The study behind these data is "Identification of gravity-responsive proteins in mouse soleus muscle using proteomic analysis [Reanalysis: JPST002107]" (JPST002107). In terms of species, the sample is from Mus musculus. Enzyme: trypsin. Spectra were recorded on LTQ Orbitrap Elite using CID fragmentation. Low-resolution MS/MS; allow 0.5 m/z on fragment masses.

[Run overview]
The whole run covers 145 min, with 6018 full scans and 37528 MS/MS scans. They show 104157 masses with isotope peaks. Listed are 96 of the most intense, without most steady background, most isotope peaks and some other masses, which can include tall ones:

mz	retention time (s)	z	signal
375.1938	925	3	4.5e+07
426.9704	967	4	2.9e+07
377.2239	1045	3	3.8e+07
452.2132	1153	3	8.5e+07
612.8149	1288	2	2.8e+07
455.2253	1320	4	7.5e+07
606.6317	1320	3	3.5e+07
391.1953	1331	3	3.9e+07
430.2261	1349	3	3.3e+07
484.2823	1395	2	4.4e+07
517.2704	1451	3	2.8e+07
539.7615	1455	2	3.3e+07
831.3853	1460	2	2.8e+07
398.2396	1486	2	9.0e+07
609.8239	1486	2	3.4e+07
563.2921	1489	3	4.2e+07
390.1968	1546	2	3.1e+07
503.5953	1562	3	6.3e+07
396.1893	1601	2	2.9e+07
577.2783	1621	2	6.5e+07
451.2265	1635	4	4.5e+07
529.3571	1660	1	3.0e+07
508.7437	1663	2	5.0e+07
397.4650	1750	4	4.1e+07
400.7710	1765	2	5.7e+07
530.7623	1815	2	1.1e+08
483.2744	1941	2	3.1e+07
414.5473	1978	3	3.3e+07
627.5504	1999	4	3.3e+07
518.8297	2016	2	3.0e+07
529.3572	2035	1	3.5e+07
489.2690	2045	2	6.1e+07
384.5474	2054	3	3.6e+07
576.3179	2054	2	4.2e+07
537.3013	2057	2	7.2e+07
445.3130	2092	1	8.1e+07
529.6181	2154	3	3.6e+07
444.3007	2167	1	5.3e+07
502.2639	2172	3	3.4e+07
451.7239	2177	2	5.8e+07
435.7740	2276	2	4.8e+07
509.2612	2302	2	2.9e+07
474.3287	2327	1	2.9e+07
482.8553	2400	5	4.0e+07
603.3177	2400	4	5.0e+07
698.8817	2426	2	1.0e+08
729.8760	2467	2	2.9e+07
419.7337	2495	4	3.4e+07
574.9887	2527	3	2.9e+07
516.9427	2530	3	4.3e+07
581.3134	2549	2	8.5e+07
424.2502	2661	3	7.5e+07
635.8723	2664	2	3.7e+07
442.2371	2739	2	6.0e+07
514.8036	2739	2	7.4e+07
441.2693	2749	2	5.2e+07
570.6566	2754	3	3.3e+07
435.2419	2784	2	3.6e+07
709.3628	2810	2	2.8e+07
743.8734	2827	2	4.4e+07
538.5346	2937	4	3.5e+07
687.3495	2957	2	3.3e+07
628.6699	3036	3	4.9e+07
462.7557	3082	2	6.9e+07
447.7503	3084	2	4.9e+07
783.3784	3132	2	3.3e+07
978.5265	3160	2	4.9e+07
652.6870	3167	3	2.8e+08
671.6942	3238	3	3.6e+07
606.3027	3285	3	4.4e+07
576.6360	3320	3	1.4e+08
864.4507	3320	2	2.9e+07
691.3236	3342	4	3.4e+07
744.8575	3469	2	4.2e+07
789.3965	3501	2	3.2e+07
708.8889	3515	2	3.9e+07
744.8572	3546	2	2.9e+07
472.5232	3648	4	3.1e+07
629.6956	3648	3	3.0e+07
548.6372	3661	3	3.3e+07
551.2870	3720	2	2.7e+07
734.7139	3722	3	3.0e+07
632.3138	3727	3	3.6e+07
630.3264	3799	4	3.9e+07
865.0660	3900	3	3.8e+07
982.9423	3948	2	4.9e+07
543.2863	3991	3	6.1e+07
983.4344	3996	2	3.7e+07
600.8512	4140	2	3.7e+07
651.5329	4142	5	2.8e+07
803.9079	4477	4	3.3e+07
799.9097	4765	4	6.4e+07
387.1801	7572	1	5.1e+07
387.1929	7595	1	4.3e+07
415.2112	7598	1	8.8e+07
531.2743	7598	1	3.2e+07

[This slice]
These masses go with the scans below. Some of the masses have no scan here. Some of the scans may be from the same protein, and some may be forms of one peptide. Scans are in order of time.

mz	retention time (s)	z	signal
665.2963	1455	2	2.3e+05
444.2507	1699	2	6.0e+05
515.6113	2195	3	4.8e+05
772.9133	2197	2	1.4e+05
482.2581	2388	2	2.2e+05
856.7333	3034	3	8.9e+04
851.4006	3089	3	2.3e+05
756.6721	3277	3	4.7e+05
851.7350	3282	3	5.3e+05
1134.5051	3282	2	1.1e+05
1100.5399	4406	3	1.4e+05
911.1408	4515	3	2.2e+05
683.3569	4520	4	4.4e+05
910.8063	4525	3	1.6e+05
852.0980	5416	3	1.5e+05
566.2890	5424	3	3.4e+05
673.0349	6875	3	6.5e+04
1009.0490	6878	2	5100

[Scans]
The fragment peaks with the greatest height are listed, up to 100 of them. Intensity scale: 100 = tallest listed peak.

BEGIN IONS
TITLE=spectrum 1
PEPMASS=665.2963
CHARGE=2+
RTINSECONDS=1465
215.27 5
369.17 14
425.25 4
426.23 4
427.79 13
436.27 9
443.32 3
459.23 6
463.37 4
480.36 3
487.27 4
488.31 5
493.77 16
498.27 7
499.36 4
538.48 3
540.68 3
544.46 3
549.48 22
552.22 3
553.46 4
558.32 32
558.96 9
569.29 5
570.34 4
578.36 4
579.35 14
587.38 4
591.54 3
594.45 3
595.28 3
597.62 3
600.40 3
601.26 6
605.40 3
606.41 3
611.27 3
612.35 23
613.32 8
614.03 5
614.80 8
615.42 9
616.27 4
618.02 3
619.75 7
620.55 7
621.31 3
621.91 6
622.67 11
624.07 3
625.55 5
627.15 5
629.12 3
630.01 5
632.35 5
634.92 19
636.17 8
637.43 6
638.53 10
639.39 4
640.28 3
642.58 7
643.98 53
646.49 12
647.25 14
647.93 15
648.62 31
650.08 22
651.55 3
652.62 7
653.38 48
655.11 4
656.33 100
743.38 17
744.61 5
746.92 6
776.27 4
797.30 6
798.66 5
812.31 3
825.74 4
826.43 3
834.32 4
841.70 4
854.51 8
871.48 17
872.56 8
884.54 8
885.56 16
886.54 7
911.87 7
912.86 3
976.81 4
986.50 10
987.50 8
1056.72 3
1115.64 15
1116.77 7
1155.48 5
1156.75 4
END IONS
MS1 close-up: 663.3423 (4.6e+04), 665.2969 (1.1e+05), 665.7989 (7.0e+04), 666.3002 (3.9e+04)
Peaks accounted for: b2 (215.27), y2 (369.17), y6^2 (436.27), b4 (459.23), y7^2 (493.77), y3 (498.27), y8-H2O^2 (549.48), y8^2 (558.32), b5-H2O (569.29), b5 (587.38), y4 (612.35), y4+i (613.32), parent-H2O^2 (656.33), y5 (743.38), y6 (871.48), y6+i (872.56), y7 (986.50), y7+i (987.50), y8 (1115.64), y8+i (1116.77), b9 (1155.48)
Rank 1: TLEDQMNEH(+57.02)R
ID confidence: favoured
Protein: Myosin-7 (Myh7, Q91Z83), if the peptide is right

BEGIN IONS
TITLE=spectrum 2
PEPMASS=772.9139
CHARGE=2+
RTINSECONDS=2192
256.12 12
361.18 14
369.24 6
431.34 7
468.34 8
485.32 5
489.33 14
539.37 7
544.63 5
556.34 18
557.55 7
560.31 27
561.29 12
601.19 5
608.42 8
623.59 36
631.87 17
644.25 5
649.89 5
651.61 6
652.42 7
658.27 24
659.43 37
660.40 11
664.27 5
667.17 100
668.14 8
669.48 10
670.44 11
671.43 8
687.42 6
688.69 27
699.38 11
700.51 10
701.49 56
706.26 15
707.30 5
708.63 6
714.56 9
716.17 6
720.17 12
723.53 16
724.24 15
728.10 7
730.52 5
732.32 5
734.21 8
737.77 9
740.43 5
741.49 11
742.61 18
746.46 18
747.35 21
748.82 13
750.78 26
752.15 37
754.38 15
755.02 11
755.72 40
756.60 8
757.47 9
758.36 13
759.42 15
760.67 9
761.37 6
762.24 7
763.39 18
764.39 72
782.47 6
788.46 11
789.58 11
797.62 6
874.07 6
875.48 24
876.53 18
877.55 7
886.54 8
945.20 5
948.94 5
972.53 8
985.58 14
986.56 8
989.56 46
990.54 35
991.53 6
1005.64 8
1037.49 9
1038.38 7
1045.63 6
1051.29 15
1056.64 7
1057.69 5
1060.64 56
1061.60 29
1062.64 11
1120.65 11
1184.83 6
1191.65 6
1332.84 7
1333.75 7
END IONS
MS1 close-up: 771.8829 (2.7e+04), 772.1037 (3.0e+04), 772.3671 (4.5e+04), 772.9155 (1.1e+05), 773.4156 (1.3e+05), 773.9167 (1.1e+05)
Peaks accounted for: y2 (361.18), b4-NH3 (468.34), b4 (485.32), y3 (489.33), b5-NH3 (539.37), b5 (556.34), y4 (560.31), y4+i (561.29), y10^2 (623.59), b6-H2O (652.42), y5 (659.43), y5+i (660.40), y11^2 (667.17), b6 (670.44), y12^2 (723.53), b7-NH3 (740.43), b7 (757.47), parent-H2O^2 (764.39), y6 (788.46), y7 (875.48), b8 (886.54), y8-NH3 (972.53), b9 (985.58), b9+i (986.56), y8 (989.56), y8+i (990.54), b10 (1056.64), b10+i (1057.69), y9 (1060.64), y9+i (1061.60), y11 (1332.84), y11+i (1333.75)
Rank 1: VLSK(+57.02)ANSEVAQWR
ID confidence: probable
Protein: Myosin-7 (Myh7, Q91Z83) (or a close relative)

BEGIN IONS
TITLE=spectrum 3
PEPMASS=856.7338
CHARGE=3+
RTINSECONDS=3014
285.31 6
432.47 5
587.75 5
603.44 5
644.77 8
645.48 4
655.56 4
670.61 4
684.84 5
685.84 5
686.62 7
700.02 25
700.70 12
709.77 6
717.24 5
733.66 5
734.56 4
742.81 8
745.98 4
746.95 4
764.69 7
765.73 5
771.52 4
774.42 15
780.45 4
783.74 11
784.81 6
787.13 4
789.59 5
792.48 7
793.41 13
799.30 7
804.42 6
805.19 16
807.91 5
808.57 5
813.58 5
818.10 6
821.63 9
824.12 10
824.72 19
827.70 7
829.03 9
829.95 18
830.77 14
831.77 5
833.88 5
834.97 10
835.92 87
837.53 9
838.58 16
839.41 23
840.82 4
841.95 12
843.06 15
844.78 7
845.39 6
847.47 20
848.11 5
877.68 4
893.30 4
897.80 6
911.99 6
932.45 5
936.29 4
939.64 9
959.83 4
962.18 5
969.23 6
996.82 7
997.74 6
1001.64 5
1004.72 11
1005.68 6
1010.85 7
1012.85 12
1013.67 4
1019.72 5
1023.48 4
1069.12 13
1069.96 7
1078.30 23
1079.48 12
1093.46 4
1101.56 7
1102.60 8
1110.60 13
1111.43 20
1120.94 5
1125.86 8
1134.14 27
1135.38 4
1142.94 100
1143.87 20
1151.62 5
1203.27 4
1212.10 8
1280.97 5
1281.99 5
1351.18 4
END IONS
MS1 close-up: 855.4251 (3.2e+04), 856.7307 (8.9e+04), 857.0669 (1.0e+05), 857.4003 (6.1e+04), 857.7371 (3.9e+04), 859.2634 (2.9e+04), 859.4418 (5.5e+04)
Peaks accounted for: b2 (285.31), b13^2 (838.58), y8 (893.30), b14^2 (911.99), y16^2 (962.18), b16^2 (1004.72), y17^2 (1012.85), b17^2 or y18-H2O^2 (1069.12), y18^2 (1078.30), y19^2 (1142.94), y10 (1151.62)
Rank 1: VK(+57.02)EMTERLEDEEEM(+15.99)NAELTAK
ID confidence: uncertain
Lower-ranked matches: (+57.02)-VKEMTERLEDEEEM(+15.99)NAELTAK [outside chance]
The fragments leave the site open.
Protein: Myosin-7 (Myh7, Q91Z83) (or a close relative), if the peptide is right

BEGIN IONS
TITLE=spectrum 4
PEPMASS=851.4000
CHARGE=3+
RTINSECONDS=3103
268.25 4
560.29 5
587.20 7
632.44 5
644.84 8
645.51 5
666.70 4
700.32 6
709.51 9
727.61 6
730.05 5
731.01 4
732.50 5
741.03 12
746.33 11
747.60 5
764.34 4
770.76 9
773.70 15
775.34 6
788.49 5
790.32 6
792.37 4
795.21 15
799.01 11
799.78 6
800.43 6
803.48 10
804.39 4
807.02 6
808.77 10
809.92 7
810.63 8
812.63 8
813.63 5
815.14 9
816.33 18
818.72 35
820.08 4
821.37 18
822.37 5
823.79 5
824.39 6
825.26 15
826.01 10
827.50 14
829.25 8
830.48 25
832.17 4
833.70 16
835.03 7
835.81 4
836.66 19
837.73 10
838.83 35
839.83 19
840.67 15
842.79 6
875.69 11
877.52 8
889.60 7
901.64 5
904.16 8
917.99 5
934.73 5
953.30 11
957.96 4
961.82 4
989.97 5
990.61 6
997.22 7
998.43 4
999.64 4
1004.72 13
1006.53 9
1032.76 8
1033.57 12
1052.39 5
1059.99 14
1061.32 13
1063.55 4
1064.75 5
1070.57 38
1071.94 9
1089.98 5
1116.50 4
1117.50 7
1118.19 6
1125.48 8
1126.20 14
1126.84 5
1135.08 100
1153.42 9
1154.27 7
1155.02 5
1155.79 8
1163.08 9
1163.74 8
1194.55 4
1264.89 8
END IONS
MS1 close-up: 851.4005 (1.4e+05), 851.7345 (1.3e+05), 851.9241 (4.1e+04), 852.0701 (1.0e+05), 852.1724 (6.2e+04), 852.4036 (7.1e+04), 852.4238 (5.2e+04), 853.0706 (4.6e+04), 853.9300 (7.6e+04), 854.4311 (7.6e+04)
Peaks accounted for: y6 (632.44), b10^2 (644.84), b11^2 (709.51), y7 (746.33), b6 (775.34), b13^2 (838.83), y8 (877.52), y15^2 (889.60), b14^2 (904.16), y17^2 (1004.72), y9 (1006.53)
Rank 1: (+57.02)-VKEMTERLEDEEEMNAELTAK
ID confidence: outside chance
Lower-ranked matches: VK(+57.02)EMTERLEDEEEMNAELTAK [outside chance]; VKEM(+57.02)TERLEDEEEMNAELTAK [outside chance]; VKEMTERLE(+57.02)DEEEMNAELTAK [outside chance]
The fragments leave the site open.
Protein: Myosin-7 (Myh7, Q91Z83) (or a close relative), if the peptide is right

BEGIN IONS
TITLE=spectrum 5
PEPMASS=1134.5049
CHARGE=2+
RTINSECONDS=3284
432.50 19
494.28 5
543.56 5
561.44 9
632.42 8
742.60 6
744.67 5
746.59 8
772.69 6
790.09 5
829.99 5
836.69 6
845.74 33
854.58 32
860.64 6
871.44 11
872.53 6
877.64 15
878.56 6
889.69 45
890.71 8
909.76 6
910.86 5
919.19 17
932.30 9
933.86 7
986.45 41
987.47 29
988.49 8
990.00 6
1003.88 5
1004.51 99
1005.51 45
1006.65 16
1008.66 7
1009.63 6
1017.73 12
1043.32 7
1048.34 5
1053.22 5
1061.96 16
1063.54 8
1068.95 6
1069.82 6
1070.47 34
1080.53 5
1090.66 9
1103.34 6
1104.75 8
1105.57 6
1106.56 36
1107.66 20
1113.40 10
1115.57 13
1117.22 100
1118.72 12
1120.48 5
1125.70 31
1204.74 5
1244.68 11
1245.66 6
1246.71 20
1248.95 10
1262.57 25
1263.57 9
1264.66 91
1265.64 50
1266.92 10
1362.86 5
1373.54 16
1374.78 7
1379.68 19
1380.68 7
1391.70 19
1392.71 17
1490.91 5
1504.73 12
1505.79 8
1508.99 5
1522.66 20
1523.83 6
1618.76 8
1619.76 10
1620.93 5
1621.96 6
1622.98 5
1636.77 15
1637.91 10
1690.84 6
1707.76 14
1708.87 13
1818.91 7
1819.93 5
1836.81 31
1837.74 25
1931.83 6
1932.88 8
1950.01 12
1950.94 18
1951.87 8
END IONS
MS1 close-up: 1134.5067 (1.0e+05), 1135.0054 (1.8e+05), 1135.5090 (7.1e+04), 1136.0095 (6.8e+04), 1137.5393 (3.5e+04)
Peaks accounted for: y4 (432.50), y5 (561.44), y6 (632.42), y7 (746.59), b14^2 (854.58), b7-H2O (871.44), y8 (877.64), y8+i (878.56), y15^2 (889.69), b15^2 (919.19), b8-H2O (986.45), b8 (1004.51), b8+i (1005.51), y18^2 (1070.47), b9-H2O (1115.57), parent-H2O^2 (1125.70), b10-H2O (1244.68), y11-H2O (1246.71), b10 (1262.57), b10+i (1263.57), y11 (1264.66), y11+i (1265.64), b11-H2O (1373.54), y12 (1379.68), y12+i (1380.68), b11 (1391.70), b11+i (1392.71), b12-H2O (1504.73), b12-H2O+i (1505.79), b12 (1522.66), b12+i (1523.83), b13-H2O (1618.76), b13-NH3 (1619.76), b13-NH3+i (1620.93), b13 (1636.77), b13+i (1637.91), b14-NH3 (1690.84), b14 (1707.76), b14+i (1708.87), b15-H2O (1818.91), b15-H2O+i (1819.93), b15 (1836.81), b15+i (1837.74), b16-H2O (1931.83), b16-NH3 (1932.88), b16 (1950.01), b16+i (1950.94)
Rank 1: EMTERLEDEEEMNAELTAK
ID confidence: secure
Protein: Myosin-7 (Myh7, Q91Z83) (or a close relative)

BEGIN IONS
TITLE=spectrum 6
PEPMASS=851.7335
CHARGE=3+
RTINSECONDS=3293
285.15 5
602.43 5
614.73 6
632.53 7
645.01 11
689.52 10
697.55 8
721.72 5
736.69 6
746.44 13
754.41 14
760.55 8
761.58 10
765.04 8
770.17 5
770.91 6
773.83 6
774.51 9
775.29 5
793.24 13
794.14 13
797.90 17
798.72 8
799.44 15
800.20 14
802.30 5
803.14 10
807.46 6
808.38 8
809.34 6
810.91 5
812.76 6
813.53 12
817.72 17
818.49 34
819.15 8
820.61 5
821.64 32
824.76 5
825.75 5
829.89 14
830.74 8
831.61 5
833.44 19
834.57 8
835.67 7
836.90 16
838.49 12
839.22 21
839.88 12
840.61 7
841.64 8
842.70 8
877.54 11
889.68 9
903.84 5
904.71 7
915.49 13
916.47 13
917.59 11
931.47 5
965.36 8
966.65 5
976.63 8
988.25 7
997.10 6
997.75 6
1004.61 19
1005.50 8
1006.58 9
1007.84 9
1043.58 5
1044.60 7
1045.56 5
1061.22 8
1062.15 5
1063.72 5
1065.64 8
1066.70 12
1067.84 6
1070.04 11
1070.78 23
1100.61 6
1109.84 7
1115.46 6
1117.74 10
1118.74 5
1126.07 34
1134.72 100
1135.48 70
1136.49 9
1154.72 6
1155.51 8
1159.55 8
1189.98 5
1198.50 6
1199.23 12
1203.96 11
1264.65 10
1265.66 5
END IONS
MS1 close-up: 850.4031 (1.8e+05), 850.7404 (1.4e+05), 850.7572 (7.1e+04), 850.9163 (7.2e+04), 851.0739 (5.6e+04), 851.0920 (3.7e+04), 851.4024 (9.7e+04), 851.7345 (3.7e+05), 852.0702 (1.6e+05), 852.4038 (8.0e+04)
Peaks accounted for: y7 (746.44), b12^2 (774.51), b13-H2O^2 (829.89), b13^2 (839.22), y8 (877.54), y15^2 (889.68), b7-NH3 (915.49), b16^2 (997.10), y17^2 (1004.61), y9 (1006.58), y18^2 (1070.04), y19^2 (1134.72), b20^2 (1203.96), y11 (1264.65), y11+i (1265.66)
Rank 1: VK(+58.01)EMTERLEDEEEMNAELTAK
ID confidence: outside chance
Protein: Myosin-7 (Myh7, Q91Z83) (or a close relative), if the peptide is right

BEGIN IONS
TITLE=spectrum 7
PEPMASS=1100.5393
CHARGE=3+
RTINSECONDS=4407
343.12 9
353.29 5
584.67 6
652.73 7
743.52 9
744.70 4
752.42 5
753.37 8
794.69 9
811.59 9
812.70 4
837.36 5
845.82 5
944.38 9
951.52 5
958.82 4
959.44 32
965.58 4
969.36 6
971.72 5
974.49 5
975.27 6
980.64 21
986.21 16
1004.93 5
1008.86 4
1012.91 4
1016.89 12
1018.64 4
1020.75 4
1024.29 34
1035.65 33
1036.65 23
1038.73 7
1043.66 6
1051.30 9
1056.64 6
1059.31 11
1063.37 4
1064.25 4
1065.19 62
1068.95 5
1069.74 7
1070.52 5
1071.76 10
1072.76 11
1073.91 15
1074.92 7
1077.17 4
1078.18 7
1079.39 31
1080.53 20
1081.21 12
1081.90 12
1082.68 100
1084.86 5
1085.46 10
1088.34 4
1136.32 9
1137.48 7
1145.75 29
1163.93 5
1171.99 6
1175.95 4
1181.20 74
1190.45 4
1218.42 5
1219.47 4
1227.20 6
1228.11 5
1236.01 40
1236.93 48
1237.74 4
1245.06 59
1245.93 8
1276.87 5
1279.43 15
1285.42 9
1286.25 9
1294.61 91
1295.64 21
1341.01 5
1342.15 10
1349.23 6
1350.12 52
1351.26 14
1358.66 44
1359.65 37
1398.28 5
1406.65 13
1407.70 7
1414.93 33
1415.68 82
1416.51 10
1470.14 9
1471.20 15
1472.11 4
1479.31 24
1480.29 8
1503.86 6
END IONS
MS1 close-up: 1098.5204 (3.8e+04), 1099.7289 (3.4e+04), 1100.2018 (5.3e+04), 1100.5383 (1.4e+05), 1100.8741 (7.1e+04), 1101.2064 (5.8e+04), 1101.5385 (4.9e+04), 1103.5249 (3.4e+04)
Peaks accounted for: b3 (343.12), y6 (743.52), y6+i (744.70), y12^2 (752.42), b7 (811.59), b7+i (812.70), y16^2 (959.44), y17^2 (1016.89), y8 (1018.64), y26^3 (1024.29), y18^2 (1081.21), y19^2 (1145.75), y20^2 (1181.20), y21^2 (1245.06), b22^2 (1279.43), y22^2 (1294.61), y23^2 (1358.66), y24^2 (1415.68), y25^2 (1479.31), y12 (1503.86)
Rank 1: NDLQLQVQAEQDN(+0.98)LADAEERC(+57.02)DQLIKNK
ID confidence: favoured
Protein: Myosin-7 (Myh7, Q91Z83), if the peptide is right

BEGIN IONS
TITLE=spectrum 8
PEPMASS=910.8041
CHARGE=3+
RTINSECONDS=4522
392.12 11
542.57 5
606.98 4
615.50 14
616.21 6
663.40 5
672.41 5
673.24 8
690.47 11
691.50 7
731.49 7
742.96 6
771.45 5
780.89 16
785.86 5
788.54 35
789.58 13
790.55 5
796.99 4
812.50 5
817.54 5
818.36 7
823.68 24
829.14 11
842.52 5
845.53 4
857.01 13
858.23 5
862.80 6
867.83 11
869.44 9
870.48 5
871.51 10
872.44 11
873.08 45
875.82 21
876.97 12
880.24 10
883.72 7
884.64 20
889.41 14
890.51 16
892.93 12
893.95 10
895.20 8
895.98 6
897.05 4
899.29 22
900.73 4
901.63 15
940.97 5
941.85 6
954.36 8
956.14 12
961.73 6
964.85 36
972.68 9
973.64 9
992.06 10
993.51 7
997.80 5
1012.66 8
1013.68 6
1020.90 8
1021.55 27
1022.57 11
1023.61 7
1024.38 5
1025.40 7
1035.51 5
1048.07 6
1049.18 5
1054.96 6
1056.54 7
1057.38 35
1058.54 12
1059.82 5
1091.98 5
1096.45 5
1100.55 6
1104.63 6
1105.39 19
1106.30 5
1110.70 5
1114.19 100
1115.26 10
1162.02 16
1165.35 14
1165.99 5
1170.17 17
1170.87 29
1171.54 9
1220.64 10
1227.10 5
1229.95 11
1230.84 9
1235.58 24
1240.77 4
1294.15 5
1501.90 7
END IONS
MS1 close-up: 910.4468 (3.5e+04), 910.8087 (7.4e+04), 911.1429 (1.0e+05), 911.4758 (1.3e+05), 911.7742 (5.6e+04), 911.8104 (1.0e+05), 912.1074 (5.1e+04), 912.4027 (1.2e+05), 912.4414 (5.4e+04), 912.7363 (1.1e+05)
Peaks accounted for: b3 (392.12), y11^2 (615.50), b6-NH3 or y12^2 (673.24), b6 (690.47), y6 (731.49), y7-NH3 (771.45), y7 (788.54), y7+i (789.58), y22^3 (823.68), y15^2 or y23^3 (872.44), b15^2 (880.24), a8 (889.41), y8 (901.63), y17^2 (964.85), y9 (972.68), y18^2 (1021.55), y19^2 (1056.54), y10 (1100.55), y21^2 (1170.17), b13 (1501.90)
Rank 1: DFELNALNARIEDEQALGSQLQKK
ID confidence: secure
Protein: Myosin-7 (Myh7, Q91Z83)

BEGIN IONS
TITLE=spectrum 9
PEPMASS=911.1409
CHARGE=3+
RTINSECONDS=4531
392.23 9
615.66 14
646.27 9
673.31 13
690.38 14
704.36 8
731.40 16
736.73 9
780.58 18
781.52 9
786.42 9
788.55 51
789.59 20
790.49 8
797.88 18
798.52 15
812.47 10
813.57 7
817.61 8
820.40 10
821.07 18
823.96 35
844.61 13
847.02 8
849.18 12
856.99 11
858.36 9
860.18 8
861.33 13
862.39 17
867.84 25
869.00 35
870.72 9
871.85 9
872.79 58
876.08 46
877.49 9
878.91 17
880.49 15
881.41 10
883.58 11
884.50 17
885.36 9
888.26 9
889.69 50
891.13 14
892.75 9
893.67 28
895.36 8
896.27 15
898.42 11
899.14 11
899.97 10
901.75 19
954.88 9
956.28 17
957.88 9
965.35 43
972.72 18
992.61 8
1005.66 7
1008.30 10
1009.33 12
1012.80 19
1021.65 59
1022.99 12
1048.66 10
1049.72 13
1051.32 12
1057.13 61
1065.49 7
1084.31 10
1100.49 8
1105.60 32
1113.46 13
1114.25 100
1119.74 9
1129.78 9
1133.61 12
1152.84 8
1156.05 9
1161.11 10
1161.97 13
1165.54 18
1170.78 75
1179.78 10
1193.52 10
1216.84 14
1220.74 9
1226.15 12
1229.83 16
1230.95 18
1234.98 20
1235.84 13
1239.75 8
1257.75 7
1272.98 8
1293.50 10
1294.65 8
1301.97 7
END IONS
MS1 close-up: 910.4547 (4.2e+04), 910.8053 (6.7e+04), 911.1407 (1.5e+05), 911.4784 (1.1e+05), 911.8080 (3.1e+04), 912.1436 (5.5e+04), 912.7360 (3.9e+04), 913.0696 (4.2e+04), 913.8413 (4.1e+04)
Compared with scan 8, this peptide measures about 1.01 Da heavier. The peaks in common include scan 8's b3, b6, b15^2, y6, y7, y8, y18^2 and y22^3.
Peaks accounted for: b3 (392.23), b6 (690.38), y6 (731.40), y7 (788.55), y7+i (789.59), y22^3 (823.96), y15^2 (872.79), b15^2 (880.49), y8 (901.75), y17^2 (965.35), y9 or b17^2 (972.72), y18^2 (1021.65), y19^2 (1057.13), y20^2 (1114.25), b21^2 (1165.54), y21^2 (1170.78), y11 (1230.95), b11-H2O (1239.75), b11 (1257.75), b23^2 (1293.50)
Rank 1: DFELNALNARIEDEQ(+0.98)ALGSQLQKK
ID confidence: uncertain
Lower-ranked matches: DFELNALN(+0.98)ARIEDEQALGSQLQKK [outside chance]
The fragments leave the site open.
Protein: Myosin-7 (Myh7, Q91Z83), if the peptide is right

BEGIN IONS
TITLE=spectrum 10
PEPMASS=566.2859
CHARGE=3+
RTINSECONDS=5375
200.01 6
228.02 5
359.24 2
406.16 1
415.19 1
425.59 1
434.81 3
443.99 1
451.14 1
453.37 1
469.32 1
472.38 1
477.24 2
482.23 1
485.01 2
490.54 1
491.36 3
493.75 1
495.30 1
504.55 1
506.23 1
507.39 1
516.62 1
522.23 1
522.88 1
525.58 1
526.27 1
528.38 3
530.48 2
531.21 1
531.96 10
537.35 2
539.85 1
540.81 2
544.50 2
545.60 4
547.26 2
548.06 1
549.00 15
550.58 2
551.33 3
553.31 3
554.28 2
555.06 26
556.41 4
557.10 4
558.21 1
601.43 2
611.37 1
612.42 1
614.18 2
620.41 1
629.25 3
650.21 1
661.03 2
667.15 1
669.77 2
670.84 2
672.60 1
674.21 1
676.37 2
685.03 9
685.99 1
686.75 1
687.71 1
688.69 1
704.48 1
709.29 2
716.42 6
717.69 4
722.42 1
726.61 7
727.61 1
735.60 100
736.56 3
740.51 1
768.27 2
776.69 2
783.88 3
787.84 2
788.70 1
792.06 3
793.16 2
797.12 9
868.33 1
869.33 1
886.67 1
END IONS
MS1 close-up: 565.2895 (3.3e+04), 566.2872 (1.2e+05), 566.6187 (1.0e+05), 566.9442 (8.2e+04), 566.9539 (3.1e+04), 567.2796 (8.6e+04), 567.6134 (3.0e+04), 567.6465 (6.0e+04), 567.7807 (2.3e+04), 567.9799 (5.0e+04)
Peaks accounted for: b9^2 (491.36), b10^2 (549.00), y5 (601.43), b12^2 (669.77), y12^2 (685.03), y6 (716.42), y13^2 (735.60), y14^2 (792.06)
Rank 1: NLTEEMAGLDEIIVK, carrying a sodium ion in place of a proton (+21.982 Da) at an undetermined site
ID confidence: probable
Protein: Myosin-7 (Myh7, Q91Z83)

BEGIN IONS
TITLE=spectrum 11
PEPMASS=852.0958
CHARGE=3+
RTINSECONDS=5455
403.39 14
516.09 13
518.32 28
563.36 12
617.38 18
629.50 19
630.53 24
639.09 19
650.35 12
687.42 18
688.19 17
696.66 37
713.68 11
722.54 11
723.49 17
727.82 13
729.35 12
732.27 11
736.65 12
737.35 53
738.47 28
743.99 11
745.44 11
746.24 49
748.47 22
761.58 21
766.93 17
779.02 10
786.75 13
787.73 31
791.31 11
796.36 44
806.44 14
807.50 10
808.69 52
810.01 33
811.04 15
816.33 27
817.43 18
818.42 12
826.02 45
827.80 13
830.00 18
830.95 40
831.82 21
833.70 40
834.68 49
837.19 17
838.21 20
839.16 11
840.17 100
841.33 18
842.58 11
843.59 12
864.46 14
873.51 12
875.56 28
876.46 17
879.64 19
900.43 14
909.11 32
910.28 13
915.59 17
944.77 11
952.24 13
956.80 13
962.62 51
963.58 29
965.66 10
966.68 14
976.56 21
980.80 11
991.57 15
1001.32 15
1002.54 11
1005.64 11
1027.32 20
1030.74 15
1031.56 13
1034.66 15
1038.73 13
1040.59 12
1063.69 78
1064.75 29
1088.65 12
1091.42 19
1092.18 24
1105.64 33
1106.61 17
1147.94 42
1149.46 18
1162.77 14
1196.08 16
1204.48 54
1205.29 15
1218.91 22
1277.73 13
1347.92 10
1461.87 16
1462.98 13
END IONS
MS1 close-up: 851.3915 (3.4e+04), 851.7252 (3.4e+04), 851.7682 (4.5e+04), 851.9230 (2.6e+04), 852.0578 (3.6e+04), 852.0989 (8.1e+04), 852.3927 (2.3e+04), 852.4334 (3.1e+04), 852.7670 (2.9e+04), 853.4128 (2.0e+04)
Peaks accounted for: none
Rank 1: no reliable match

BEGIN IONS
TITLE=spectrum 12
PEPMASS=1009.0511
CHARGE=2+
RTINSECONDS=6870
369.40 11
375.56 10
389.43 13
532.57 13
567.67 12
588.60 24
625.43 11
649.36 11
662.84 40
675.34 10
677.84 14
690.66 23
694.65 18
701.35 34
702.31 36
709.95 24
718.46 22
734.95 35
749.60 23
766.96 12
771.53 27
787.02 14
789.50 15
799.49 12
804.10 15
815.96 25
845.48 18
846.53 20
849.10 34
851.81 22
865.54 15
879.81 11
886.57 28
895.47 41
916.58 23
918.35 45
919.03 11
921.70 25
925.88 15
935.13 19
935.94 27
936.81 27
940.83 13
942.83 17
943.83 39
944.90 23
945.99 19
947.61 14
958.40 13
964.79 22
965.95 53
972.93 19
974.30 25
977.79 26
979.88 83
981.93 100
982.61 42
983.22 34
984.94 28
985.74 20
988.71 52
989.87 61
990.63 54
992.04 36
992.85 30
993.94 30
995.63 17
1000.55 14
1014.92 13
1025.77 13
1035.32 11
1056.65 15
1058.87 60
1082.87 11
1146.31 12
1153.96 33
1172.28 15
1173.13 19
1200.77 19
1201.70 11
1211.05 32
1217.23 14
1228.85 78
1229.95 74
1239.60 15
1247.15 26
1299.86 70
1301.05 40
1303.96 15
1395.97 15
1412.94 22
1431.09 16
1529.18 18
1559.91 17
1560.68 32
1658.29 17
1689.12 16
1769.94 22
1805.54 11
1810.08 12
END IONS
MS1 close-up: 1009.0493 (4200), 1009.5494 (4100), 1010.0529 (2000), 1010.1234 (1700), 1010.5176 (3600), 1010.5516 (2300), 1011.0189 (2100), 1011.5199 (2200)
Peaks accounted for: y5 (588.60), b6-NH3 or y6 (701.35), b6 (718.46), b7-H2O or y14-H2O^2 (771.53), b7 (789.50), b8 (846.53), y16^2 (895.47), y8 (943.83), y8+i (944.90), b10-H2O (1056.65), y9 (1058.87), y11 (1228.85), y11+i (1229.95), y12 (1299.86), y12+i (1301.05), y13 (1431.09), y14 (1559.91), y15 (1689.12), b16 (1769.94)
Rank 1: NLTEEMAGLDEIIVKLTK
ID confidence: secure
Protein: Myosin-7 (Myh7, Q91Z83)

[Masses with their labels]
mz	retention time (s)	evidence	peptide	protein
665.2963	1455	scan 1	TLEDQMNEH(+57.02)R (uncertain)	Myh7, if the peptide is right
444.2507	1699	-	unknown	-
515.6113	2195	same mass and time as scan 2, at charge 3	VLSK(+57.02)ANSEVAQWR	Myh7 (or a close relative)
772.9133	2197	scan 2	VLSK(+57.02)ANSEVAQWR	Myh7 (or a close relative)
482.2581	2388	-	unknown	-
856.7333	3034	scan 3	VK(+57.02)EMTERLEDEEEM(+15.99)NAELTAK (only a guess)	Myh7 (or a close relative), if the peptide is right
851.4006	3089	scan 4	(+57.02)-VKEMTERLEDEEEMNAELTAK (only a guess)	Myh7 (or a close relative), if the peptide is right
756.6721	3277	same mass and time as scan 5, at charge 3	EMTERLEDEEEMNAELTAK	Myh7 (or a close relative)
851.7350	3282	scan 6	VK(+58.01)EMTERLEDEEEMNAELTAK (only a guess)	Myh7 (or a close relative), if the peptide is right
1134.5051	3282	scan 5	EMTERLEDEEEMNAELTAK	Myh7 (or a close relative)
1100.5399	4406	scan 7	NDLQLQVQAEQDN(+0.98)LADAEERC(+57.02)DQLIKNK (uncertain)	Myh7, if the peptide is right
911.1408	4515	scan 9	DFELNALNARIEDEQ(+0.98)ALGSQLQKK (uncertain)	Myh7, if the peptide is right
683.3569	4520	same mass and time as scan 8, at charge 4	DFELNALNARIEDEQALGSQLQKK	Myh7
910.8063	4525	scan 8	DFELNALNARIEDEQALGSQLQKK	Myh7
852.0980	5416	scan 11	unknown	-
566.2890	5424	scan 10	NLTEEMAGLDEIIVK and a sodium ion in place of a proton (+21.982 Da), position not fixed by the fragments	Myh7
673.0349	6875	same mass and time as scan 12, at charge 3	NLTEEMAGLDEIIVKLTK	Myh7
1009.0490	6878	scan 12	NLTEEMAGLDEIIVKLTK	Myh7

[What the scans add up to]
- Scans 2, 5, 8, 10 and 12: 5 peptides of Myosin-7 (Myh7, Q91Z83). These scans cover residues 921-939, 977-994, 1084-1107 and 1360-1372 of its 1935 residues. 2 of the peptides could also come from a close relative. Scans 1, 3, 4, 6, 7 and 9 may belong here too.